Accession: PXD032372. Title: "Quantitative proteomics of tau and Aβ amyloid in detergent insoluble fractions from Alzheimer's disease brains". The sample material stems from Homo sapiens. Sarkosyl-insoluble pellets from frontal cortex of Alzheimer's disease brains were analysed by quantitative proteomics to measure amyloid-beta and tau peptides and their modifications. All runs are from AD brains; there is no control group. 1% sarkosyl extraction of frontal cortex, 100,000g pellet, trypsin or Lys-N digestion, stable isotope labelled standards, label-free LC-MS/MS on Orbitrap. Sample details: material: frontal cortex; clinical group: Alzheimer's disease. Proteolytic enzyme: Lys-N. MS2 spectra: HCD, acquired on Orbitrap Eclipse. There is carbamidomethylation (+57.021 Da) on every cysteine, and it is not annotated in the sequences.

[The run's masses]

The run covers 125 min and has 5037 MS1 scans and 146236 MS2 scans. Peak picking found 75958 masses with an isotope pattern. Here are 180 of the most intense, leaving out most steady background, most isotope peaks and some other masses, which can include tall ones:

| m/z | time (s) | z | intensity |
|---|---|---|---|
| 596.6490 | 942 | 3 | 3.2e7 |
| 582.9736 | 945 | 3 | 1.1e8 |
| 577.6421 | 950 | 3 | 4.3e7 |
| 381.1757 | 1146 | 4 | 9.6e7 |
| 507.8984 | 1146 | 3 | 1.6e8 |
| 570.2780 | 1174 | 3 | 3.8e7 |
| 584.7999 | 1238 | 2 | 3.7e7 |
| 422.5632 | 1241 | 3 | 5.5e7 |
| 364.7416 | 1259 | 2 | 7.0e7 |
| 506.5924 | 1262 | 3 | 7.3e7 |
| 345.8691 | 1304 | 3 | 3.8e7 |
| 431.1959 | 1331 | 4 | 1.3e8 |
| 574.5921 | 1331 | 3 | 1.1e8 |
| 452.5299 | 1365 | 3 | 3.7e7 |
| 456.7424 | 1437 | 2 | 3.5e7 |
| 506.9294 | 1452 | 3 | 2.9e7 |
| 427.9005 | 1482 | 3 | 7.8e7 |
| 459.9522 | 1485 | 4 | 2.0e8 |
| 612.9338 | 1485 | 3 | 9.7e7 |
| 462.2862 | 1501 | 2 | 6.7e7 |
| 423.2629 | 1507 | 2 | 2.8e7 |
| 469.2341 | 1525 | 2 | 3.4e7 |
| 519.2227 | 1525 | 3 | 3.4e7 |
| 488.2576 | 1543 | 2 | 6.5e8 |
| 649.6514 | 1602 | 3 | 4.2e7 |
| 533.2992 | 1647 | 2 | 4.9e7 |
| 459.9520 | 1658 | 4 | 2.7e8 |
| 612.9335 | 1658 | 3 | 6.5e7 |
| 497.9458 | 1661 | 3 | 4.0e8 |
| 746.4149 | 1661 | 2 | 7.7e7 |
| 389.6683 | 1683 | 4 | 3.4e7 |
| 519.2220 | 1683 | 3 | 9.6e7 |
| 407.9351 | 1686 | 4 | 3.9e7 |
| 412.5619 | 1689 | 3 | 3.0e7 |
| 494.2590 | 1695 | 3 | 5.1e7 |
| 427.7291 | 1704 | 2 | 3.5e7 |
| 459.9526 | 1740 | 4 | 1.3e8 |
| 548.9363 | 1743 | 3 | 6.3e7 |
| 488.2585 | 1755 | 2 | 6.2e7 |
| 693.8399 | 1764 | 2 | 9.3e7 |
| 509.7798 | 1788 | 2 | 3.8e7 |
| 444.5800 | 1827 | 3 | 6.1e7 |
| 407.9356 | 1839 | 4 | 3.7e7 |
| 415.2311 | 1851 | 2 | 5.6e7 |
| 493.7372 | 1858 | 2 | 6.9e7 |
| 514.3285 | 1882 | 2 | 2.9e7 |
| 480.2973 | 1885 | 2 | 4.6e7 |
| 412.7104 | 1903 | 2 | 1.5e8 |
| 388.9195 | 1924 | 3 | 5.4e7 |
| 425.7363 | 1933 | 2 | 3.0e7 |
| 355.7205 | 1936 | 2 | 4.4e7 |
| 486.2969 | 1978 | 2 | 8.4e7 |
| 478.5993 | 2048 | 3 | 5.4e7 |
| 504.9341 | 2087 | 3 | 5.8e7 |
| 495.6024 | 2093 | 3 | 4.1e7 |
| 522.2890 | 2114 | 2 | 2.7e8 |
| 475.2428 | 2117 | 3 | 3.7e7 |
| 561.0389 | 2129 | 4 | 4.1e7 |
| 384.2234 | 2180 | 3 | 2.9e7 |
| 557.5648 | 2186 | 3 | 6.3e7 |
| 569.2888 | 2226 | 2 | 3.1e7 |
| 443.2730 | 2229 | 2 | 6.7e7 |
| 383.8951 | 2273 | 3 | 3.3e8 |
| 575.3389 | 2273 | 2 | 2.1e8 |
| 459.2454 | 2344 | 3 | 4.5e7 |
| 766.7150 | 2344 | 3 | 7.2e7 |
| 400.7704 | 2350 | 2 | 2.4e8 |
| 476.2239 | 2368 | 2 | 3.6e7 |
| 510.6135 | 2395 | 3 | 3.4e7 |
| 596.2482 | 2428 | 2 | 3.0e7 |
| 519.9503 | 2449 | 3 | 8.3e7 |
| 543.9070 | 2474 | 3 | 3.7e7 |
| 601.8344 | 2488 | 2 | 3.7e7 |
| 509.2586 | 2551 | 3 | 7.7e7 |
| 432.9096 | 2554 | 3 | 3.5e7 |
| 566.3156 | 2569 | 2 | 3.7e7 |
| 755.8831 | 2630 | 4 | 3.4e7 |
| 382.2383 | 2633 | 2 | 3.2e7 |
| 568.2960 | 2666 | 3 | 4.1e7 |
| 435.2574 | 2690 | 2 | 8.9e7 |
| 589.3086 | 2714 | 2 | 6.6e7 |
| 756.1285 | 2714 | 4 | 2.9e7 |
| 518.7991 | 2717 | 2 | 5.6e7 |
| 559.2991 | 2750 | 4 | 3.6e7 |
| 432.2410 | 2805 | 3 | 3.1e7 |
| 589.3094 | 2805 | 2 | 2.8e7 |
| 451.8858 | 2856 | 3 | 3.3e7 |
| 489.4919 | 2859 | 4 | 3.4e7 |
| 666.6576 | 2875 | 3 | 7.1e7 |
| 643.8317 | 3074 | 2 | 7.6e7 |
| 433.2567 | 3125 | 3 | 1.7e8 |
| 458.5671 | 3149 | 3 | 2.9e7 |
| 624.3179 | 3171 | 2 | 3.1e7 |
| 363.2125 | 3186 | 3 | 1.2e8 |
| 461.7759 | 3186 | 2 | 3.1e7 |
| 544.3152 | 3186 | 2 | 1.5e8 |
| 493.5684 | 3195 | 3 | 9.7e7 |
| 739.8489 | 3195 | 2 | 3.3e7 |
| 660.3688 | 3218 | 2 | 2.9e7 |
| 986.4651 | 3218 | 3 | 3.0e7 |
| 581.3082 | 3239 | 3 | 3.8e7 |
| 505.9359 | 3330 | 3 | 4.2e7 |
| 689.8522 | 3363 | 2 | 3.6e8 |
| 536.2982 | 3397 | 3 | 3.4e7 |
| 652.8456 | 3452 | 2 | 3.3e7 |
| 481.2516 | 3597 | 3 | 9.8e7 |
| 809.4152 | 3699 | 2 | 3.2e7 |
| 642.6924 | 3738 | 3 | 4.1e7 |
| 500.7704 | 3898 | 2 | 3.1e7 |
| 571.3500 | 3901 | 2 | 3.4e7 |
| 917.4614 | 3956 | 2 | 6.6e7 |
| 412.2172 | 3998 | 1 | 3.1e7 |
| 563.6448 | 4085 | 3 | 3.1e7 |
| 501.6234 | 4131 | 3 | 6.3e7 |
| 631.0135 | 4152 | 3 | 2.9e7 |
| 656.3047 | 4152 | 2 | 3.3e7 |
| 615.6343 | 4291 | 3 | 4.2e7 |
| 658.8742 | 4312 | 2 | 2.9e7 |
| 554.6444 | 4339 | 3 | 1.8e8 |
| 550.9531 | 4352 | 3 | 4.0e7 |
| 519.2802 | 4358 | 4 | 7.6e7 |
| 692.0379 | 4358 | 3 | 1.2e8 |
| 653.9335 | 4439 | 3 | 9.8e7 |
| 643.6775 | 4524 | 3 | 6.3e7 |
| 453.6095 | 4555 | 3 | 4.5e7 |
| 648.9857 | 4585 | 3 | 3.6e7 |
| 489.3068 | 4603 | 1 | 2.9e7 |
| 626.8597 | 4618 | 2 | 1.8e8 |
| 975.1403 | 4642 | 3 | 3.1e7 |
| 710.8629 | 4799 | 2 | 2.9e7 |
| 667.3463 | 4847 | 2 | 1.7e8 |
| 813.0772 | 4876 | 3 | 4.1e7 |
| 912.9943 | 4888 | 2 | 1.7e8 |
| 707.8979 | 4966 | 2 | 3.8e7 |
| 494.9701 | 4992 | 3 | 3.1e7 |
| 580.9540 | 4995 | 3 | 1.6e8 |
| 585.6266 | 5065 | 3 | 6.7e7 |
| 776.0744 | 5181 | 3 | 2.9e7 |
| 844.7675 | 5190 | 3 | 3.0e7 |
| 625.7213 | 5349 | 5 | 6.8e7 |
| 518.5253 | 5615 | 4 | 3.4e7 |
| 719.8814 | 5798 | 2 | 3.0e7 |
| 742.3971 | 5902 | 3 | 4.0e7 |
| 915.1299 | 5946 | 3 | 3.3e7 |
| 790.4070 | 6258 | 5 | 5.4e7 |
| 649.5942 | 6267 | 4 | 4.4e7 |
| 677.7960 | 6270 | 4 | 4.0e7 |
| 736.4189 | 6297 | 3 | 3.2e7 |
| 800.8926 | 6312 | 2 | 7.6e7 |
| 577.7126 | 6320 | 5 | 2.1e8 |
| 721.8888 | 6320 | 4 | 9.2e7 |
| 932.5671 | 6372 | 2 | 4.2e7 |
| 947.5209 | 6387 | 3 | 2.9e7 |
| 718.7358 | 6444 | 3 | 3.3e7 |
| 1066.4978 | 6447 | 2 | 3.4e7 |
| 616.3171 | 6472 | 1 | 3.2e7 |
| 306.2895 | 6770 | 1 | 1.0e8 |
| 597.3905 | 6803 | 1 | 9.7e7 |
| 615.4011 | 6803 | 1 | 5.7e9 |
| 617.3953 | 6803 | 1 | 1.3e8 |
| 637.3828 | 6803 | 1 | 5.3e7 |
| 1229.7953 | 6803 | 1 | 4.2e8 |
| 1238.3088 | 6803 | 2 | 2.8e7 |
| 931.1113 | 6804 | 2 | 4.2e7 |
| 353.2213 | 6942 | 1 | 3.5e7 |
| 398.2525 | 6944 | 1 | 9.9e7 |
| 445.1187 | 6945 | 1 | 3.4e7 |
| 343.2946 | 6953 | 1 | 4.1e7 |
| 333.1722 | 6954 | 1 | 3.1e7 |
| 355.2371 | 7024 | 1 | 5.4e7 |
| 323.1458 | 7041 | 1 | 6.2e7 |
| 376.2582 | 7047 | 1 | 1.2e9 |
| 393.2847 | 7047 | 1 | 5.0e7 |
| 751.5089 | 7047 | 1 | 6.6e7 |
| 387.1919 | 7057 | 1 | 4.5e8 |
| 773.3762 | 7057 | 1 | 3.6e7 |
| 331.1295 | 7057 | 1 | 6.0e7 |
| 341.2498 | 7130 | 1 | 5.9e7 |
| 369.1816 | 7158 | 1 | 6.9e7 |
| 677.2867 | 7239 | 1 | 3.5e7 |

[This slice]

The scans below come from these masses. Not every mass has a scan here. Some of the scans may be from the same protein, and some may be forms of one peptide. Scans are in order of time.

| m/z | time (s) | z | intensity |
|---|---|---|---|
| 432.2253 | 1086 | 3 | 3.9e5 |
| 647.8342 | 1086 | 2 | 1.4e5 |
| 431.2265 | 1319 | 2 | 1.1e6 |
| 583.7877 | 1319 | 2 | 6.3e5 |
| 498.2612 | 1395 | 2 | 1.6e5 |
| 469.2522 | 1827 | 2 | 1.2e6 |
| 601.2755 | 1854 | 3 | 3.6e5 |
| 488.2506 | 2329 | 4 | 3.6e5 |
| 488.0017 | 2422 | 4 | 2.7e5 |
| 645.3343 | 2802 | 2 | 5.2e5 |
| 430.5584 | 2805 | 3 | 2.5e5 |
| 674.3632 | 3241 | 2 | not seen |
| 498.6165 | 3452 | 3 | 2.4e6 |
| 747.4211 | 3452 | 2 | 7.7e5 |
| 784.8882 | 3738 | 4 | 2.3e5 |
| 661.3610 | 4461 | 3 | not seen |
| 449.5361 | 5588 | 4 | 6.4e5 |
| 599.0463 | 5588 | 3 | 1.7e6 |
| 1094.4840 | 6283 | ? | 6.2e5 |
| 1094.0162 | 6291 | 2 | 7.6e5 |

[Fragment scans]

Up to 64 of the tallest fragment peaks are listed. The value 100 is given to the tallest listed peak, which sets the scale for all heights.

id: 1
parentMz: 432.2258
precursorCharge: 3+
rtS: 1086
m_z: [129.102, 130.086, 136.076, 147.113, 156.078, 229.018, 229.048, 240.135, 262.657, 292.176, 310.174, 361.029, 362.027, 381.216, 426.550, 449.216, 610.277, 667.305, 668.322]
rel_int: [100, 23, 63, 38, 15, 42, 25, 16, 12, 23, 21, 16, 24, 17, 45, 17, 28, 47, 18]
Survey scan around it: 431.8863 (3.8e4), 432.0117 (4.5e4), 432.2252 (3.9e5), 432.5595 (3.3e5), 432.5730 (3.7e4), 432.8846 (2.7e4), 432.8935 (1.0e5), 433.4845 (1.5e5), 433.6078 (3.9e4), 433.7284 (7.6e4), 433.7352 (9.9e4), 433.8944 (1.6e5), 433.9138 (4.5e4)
Peptide call: KEKELGNDAYK
Assignment confidence: almost certain, 99%
Annotation: y1 (147.113), y2 (310.174), y3 (381.216), y5 (610.277), y6 (667.305), y1-H2O (129.102), y1-NH3 (130.086), b2-H2O (240.135), b8-NH3^2 (449.216), precursor-NH3^3 (426.550), imm(Y) (136.076)

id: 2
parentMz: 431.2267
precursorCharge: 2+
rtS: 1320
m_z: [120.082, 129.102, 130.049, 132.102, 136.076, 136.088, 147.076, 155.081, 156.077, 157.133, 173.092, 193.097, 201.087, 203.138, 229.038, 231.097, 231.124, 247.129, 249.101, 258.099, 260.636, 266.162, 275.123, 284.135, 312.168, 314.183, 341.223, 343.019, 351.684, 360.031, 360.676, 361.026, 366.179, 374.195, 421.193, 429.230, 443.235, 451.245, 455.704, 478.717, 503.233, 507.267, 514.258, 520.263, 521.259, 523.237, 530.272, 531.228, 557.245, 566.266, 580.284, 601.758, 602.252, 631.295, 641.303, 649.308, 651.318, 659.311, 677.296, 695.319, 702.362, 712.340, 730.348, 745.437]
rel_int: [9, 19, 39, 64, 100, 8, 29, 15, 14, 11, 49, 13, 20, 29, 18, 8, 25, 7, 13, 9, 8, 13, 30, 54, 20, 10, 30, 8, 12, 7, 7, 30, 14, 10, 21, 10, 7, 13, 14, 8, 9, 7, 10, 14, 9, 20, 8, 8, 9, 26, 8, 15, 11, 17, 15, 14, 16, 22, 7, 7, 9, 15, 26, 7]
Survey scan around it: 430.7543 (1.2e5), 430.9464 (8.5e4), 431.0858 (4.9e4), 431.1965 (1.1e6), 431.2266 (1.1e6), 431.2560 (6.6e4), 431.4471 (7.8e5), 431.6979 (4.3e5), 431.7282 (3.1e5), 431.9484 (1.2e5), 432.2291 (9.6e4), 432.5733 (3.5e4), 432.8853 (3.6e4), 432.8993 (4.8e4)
Peptide call: KHYTEAI
Assignment confidence: more likely than not, 80%
Annotation: y1 (132.102), y2 (203.138), b2 (266.162), b3 (429.230), b4 (530.272), b5 (659.311), b6 (730.348), b5-H2O (641.303), b6-H2O (712.340), imm(Y) (136.076)

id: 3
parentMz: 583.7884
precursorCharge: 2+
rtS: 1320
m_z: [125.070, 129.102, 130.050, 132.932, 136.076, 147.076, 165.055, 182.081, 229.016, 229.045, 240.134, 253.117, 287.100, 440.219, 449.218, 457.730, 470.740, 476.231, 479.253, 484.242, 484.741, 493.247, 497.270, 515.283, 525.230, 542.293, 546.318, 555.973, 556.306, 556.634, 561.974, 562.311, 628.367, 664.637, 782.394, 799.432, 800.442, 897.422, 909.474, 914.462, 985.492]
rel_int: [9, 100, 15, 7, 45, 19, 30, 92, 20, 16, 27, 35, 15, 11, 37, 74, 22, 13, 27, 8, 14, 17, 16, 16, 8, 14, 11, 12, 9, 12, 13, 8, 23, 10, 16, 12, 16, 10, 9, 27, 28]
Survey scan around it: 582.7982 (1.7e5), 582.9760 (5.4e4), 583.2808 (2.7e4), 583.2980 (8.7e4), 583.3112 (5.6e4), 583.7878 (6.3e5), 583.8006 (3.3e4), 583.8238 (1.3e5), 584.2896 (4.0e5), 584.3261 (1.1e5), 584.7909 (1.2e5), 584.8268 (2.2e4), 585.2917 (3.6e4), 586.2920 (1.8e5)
Peptide call: KEKELGNDAY
Assignment confidence: almost certain, 99%
Annotation: y1 (182.081), y2 (253.117), b4 (515.283), b5 (628.367), b7 (799.432), b8 (914.462), b8^2 (457.730), b9 (985.492), b9^2 (493.247), b2-H2O (240.134), b4-H2O (497.270), b7-NH3 (782.394), b8-NH3 (897.422), b8-NH3^2 (449.218), b9-H2O^2 (484.242), b9-NH3^2 (484.741), int GND (287.100), imm(Y) (136.076)

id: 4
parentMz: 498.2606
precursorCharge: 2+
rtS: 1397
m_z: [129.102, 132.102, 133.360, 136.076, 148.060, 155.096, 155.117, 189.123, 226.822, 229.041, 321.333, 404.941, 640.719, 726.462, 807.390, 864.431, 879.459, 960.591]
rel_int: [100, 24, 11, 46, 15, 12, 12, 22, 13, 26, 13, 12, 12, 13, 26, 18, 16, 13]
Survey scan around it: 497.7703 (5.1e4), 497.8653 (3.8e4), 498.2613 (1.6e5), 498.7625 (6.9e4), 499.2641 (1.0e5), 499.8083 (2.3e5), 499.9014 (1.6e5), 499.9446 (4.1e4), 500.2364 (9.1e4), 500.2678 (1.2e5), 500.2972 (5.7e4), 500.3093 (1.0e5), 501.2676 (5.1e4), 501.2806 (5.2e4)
Peptide call: KRTYEEGL
Assignment confidence: highly likely, 90%
Annotation: y1 (132.102), y2 (189.123), b6 (807.390), b7 (864.431), imm(Y) (136.076)

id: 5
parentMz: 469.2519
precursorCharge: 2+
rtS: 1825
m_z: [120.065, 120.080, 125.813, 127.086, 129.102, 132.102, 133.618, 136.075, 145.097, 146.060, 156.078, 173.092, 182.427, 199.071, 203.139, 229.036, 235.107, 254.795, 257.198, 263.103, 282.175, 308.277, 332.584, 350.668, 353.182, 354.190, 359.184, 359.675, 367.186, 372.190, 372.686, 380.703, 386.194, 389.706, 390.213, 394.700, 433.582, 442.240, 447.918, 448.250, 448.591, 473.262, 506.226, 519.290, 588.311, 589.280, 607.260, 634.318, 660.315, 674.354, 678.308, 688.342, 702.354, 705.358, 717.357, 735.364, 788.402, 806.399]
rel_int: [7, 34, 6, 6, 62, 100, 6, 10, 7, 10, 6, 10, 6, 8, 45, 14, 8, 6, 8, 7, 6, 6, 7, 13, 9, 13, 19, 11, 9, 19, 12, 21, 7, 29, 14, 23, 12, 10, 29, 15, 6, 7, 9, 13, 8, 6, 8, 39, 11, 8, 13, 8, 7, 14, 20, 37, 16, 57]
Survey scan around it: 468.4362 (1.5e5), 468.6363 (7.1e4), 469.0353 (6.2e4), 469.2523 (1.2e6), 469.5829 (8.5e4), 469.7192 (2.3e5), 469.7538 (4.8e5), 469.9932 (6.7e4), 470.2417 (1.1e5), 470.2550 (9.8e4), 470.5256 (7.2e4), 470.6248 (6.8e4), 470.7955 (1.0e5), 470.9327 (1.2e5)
Peptide call: KKDFDTAL
Assignment confidence: highly likely, 95%
Annotation: y1 (132.102), y2 (203.139), b2 (257.198), b4 (519.290), b5 (634.318), b6 (735.364), b7 (806.399), b6-H2O (717.357), b6-H2O^2 (359.184), b6-NH3^2 (359.675), b7-H2O^2 (394.700), int TA-CO (145.097), int TA (173.092), int DF-CO (235.107), int DF (263.103), int KDFD (506.226), imm(F) (120.080)

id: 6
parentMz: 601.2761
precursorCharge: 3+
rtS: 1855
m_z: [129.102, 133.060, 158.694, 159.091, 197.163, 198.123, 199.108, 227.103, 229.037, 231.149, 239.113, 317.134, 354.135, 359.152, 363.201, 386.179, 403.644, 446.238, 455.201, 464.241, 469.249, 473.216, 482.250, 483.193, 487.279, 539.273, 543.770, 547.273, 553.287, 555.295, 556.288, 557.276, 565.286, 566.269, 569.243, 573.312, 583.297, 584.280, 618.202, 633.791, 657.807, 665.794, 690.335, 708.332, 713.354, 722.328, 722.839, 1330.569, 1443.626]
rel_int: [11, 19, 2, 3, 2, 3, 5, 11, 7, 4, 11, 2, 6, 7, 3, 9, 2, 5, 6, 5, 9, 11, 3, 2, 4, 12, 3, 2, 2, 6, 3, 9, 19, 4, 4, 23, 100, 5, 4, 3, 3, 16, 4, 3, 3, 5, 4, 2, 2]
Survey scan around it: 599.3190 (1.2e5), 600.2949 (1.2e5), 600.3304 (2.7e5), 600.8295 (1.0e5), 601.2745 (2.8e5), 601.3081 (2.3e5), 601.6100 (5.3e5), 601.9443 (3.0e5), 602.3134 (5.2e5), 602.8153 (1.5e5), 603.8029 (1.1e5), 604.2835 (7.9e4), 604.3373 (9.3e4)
Peptide call: KETKPEPM[+15.9949]EEDLPEN
Assignment confidence: highly likely, 90%
Annotation: y1 (133.060), y3 (359.152), y12 (1443.626), b4 (487.279), b9^2 (543.770), b11 (1330.569), b11^2 (665.794), b12^2 (722.328), y5-H2O (569.243)

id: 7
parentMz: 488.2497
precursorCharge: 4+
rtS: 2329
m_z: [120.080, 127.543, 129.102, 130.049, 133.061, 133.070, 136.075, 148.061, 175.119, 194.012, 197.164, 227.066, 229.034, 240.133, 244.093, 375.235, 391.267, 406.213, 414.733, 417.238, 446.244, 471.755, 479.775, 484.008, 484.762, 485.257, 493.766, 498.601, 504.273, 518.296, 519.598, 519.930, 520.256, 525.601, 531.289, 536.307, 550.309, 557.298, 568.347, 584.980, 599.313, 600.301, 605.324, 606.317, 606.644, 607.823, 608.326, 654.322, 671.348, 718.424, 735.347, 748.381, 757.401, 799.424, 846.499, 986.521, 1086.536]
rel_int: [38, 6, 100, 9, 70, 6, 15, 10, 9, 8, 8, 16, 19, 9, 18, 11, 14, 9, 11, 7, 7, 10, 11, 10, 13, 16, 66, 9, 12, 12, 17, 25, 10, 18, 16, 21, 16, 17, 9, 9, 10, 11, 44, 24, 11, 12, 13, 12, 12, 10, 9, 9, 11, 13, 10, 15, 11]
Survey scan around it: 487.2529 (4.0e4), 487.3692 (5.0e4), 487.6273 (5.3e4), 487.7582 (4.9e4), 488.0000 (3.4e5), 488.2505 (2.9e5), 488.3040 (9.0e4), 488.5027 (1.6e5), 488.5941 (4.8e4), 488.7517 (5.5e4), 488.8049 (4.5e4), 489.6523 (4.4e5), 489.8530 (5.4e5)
Peptide call: KEETRLATGLDGM[+15.9949]RIEN at M+1
Assignment confidence: highly likely, 90%
Annotation: y1 (133.061), y4 (531.289), y6 (735.347), b7^2 (414.733), b9 (986.521), b9^2 (493.766), b10^2 (550.309), b11^2 (607.823), b14^3 (525.601), b16^3 (606.317), y2-H2O (244.093), y6-CH4SO (671.348), b2-H2O (240.133), b7-NH3^2 (406.213), b9-H2O^2 (484.762), b9-NH3^2 (485.257), b11-NH3^2 (599.313), b11^2+i (608.326)

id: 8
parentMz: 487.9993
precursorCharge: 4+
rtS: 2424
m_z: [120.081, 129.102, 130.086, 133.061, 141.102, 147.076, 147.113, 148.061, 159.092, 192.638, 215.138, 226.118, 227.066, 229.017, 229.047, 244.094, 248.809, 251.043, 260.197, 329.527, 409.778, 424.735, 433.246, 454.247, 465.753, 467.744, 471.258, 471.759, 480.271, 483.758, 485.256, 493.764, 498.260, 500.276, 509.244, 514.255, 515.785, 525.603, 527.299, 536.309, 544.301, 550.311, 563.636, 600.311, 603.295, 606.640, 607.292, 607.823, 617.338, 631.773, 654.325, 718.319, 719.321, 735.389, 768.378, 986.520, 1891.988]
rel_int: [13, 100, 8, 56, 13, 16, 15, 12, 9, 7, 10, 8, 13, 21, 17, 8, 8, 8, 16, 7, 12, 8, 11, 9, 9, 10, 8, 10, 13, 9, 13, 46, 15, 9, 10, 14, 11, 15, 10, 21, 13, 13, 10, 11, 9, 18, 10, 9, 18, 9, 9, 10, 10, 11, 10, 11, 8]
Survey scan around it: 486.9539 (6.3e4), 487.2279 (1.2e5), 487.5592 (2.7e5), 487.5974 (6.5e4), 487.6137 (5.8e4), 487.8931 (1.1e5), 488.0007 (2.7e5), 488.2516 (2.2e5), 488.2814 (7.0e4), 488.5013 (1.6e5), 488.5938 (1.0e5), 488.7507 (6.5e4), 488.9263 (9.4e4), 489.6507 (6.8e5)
Peptide call: KEETRLATGLDGM[+15.9949]RIEN
Assignment confidence: highly likely, 90%
Annotation: y1 (133.061), b9 (986.520), b9^2 (493.764), b10^2 (550.311), b11^2 (607.823), b14^3 (525.603), y2-H2O (244.094), y4-NH3 (514.255), y6-NH3 (718.319), b9-NH3^2 (485.256)

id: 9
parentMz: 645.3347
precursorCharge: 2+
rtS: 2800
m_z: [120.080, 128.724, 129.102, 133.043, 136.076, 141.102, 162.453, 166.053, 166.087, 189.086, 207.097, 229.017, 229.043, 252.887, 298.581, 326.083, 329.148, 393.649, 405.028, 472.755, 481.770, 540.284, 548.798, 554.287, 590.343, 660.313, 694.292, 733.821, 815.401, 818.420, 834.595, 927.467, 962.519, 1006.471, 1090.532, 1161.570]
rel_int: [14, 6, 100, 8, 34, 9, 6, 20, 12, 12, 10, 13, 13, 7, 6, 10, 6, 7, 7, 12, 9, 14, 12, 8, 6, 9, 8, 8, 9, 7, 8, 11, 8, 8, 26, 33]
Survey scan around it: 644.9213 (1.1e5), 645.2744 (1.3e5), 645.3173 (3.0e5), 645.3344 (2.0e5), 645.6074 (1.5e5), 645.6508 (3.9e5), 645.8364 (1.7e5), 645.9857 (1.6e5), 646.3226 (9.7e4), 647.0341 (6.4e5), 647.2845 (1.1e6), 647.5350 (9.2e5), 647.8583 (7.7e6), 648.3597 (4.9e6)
Peptide call: KAYARIGNSYF
Assignment confidence: almost certain, 99%
Annotation: y1 (166.087), y2 (329.148), y8 (927.467), y9 (1090.532), y10 (1161.570), b5 (590.343), b9-NH3^2 (472.755), b10-NH3^2 (554.287), imm(F) (120.080), imm(Y) (136.076)

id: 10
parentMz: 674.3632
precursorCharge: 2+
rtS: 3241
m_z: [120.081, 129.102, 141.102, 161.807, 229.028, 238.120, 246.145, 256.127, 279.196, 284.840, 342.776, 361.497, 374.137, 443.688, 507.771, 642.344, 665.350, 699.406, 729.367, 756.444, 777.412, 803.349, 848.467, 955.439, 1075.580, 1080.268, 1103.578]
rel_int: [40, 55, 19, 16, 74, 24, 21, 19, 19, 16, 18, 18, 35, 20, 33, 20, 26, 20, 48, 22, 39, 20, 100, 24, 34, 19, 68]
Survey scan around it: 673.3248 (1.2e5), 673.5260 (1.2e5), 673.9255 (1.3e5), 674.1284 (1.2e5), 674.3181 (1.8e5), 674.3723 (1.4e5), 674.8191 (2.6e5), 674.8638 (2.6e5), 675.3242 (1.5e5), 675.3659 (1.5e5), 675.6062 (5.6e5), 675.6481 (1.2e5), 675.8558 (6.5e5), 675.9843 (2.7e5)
Peptide call: unidentified

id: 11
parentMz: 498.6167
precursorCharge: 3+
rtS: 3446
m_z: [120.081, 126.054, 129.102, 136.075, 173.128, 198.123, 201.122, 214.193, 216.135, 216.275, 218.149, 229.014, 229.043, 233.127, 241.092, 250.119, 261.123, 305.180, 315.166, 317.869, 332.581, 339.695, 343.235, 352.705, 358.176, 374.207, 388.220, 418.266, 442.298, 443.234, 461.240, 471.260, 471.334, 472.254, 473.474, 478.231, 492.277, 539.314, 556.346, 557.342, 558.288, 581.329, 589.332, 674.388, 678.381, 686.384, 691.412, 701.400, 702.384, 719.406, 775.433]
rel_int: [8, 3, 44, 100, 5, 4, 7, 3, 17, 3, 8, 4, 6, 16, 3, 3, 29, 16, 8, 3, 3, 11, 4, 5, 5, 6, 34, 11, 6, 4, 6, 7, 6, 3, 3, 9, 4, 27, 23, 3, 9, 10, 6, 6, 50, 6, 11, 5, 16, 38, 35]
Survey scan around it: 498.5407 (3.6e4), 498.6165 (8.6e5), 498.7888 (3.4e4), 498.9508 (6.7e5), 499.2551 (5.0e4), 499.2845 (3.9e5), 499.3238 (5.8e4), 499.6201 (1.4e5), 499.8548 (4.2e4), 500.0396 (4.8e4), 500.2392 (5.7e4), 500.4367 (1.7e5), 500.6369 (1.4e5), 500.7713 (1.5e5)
Peptide call: KITVNYPPYISKA
Assignment confidence: almost certain, 99%
Annotation: y2 (218.149), y3 (305.180), y4 (418.266), y5 (581.329), y6 (678.381), y6^2 (339.695), y7 (775.433), y7^2 (388.220), b3 (343.235), b4 (442.298), b5 (556.346), b6 (719.406), y2-NH3 (201.122), y8-NH3^2 (461.240), b5-NH3 (539.314), b6-H2O (701.400), b6-NH3 (702.384), a2 (214.193), a6 (691.412), int SK-H2O (198.123), int SK (216.135), int YP-CO (233.127), int YP (261.123), int TVN (315.166), int YPP (358.176), int PYI (374.207), int PPYI (471.260), int TVNY (478.231), int YISK (492.277), int PPYIS (558.288), int PYISK (589.332), int PPYISK (686.384), imm(Y) (136.075)

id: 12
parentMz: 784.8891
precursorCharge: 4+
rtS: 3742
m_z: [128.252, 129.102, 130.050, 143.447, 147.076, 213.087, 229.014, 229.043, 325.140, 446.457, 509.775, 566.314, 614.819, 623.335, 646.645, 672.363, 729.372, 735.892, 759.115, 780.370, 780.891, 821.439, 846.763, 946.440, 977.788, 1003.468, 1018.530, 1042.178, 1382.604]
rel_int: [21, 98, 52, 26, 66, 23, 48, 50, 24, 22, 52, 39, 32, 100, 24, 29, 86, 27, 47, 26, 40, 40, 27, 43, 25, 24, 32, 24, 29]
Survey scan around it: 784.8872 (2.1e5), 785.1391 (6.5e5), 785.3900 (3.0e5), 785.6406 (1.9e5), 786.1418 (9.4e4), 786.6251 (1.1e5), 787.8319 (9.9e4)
Peptide call: KEQERLAYINPDLALEEKNKGNECFQ
Assignment confidence: highly likely, 90%
Annotation: y1 (147.076), y11 (1382.604), y16^2 (946.440), y17^2 (1003.468), b8 (1018.530), b8^2 (509.775), b9^2 (566.314), b10^2 (623.335), b12^2 (729.372), b14^2 (821.439), y1-NH3 (130.050), b10-NH3^2 (614.819), int PD (213.087)

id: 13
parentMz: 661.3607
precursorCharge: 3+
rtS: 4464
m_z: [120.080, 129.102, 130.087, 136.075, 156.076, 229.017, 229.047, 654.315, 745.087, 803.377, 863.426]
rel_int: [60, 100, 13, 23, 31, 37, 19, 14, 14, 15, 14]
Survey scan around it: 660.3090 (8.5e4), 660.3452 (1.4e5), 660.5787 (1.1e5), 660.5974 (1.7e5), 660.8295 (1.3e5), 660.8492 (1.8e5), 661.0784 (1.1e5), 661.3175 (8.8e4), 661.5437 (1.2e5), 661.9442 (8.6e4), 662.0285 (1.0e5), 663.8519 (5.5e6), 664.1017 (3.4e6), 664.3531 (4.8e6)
Peptide call: KKFTM[+15.9949]IEIKMRNAERA
Assignment confidence: less likely, 30%
Other possibilities: KKFTMIEIKM[+15.9949]RNAERA (less likely, 30%); KKAPATPVTREGAATPSKGD (less likely, 10%)
Annotation, taking the likeliest candidate: y14^2 (863.426), b2^2 (129.102), imm(F) (120.080)

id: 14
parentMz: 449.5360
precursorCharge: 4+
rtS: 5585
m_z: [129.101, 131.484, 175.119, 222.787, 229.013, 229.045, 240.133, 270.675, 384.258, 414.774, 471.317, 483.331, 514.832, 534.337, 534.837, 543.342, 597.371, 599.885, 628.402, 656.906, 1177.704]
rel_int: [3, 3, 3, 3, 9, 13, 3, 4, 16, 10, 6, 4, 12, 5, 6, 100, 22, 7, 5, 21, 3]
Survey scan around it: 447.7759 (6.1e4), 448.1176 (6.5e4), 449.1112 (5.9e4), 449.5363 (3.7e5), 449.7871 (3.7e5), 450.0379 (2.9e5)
Peptide call: KALAVGGLGSIIRVLTAR
Assignment confidence: almost certain, 99%
Annotation: y1 (175.119), y7^2 (414.774), y8^2 (471.317), y9^2 (514.832), y10^2 (543.342), y11^2 (599.885), y12^2 (628.402), y13^2 (656.906), b4 (384.258), b5 (483.331), b6^2 (270.675), b7 (597.371), y10-H2O^2 (534.337), y10-H2O^2+i (534.837)

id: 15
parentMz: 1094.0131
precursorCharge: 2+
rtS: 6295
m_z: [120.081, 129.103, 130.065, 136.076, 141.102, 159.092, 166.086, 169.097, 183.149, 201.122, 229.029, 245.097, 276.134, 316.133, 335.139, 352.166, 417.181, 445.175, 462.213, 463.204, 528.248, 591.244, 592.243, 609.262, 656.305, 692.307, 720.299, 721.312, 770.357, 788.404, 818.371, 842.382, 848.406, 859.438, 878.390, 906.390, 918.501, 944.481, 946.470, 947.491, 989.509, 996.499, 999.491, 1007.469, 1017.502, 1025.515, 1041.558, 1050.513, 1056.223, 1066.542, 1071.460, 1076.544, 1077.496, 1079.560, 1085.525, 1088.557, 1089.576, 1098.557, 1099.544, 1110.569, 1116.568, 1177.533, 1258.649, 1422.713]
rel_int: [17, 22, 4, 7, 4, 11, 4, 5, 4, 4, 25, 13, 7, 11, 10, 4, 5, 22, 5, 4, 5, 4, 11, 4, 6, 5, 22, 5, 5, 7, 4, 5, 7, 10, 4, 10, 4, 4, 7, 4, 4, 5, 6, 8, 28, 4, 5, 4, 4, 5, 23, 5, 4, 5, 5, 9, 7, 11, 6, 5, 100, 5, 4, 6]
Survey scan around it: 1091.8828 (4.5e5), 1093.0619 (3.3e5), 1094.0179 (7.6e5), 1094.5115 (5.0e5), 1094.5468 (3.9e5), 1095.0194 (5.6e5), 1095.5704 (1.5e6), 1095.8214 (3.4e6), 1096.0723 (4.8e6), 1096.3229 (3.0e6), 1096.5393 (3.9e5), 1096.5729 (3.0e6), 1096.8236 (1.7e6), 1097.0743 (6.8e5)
Peptide call: KGILSCEASAVPM[+15.9949]AEFQWF
Assignment confidence: highly likely, 90%
Annotation: y1 (166.086), y2 (352.166), y8 (1071.460), b7 (788.404), b8 (859.438), b9 (946.470), b10 (1017.502), b11 (1116.568), y3-H2O (462.213), y3-NH3 (463.204), b2-NH3 (169.097), b10-H2O (999.491), b11-H2O (1098.557), b11-NH3 (1099.544), a10 (989.509), int LS (201.122), int PM[+15.9949] (245.097), int FQ (276.134), int PM[+15.9949]A (316.133), int PM[+15.9949]AE (445.175), int PM[+15.9949]AEF (592.243), int PM[+15.9949]AEFQ (720.299), imm(F) (120.081), imm(W) (159.092)

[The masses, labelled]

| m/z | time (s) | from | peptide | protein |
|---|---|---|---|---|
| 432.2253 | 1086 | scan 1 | KEKELGNDAYK | STIP1 |
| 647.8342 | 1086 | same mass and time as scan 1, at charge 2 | KEKELGNDAYK | STIP1 |
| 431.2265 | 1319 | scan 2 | KHYTEAI (uncertain) | STIP1, if the peptide is right |
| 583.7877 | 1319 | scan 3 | KEKELGNDAY | STIP1 |
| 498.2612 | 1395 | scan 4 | KRTYEEGL | STIP1 |
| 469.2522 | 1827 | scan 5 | KKDFDTAL | STIP1 |
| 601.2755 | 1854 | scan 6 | KETKPEPM[+15.9949]EEDLPEN | STIP1 |
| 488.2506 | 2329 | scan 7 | KEETRLATGLDGM[+15.9949]RIEN at M+1 | OPCML |
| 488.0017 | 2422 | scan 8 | KEETRLATGLDGM[+15.9949]RIEN | OPCML |
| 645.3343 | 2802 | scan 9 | KAYARIGNSYF | STIP1 |
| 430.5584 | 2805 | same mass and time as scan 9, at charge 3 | KAYARIGNSYF | STIP1 |
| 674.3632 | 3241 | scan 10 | unassigned | - |
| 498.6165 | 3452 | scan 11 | KITVNYPPYISKA | OPCML |
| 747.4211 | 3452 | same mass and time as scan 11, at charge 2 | KITVNYPPYISKA | OPCML |
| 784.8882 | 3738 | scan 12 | KEQERLAYINPDLALEEKNKGNECFQ | STIP1 |
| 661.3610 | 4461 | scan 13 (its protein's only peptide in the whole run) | KKFTM[+15.9949]IEIKMRNAERA (only a guess) | ARHGAP24, if the peptide is right (rests on one peptide) |
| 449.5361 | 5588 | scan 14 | KALAVGGLGSIIRVLTAR | ARPC5L |
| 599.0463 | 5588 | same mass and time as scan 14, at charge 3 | KALAVGGLGSIIRVLTAR | ARPC5L |
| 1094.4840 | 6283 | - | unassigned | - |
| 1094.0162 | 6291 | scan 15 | KGILSCEASAVPM[+15.9949]AEFQWF | OPCML |

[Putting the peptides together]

- Scans 1, 3, 4, 5, 6, 9 and 12: 7 peptides of Stress-induced-phosphoprotein 1 (STIP1, P31948). These scans cover residues 92-99, 207-221, 227-245, 301-311 and 347-372 of its 543 residues. Scan 2 may belong here too.
- Scans 7, 8, 11 and 15: 3 peptides of Opioid-binding protein/cell adhesion molecule (OPCML, Q14982). These scans cover residues 217-229 and 239-274 of its 345 residues.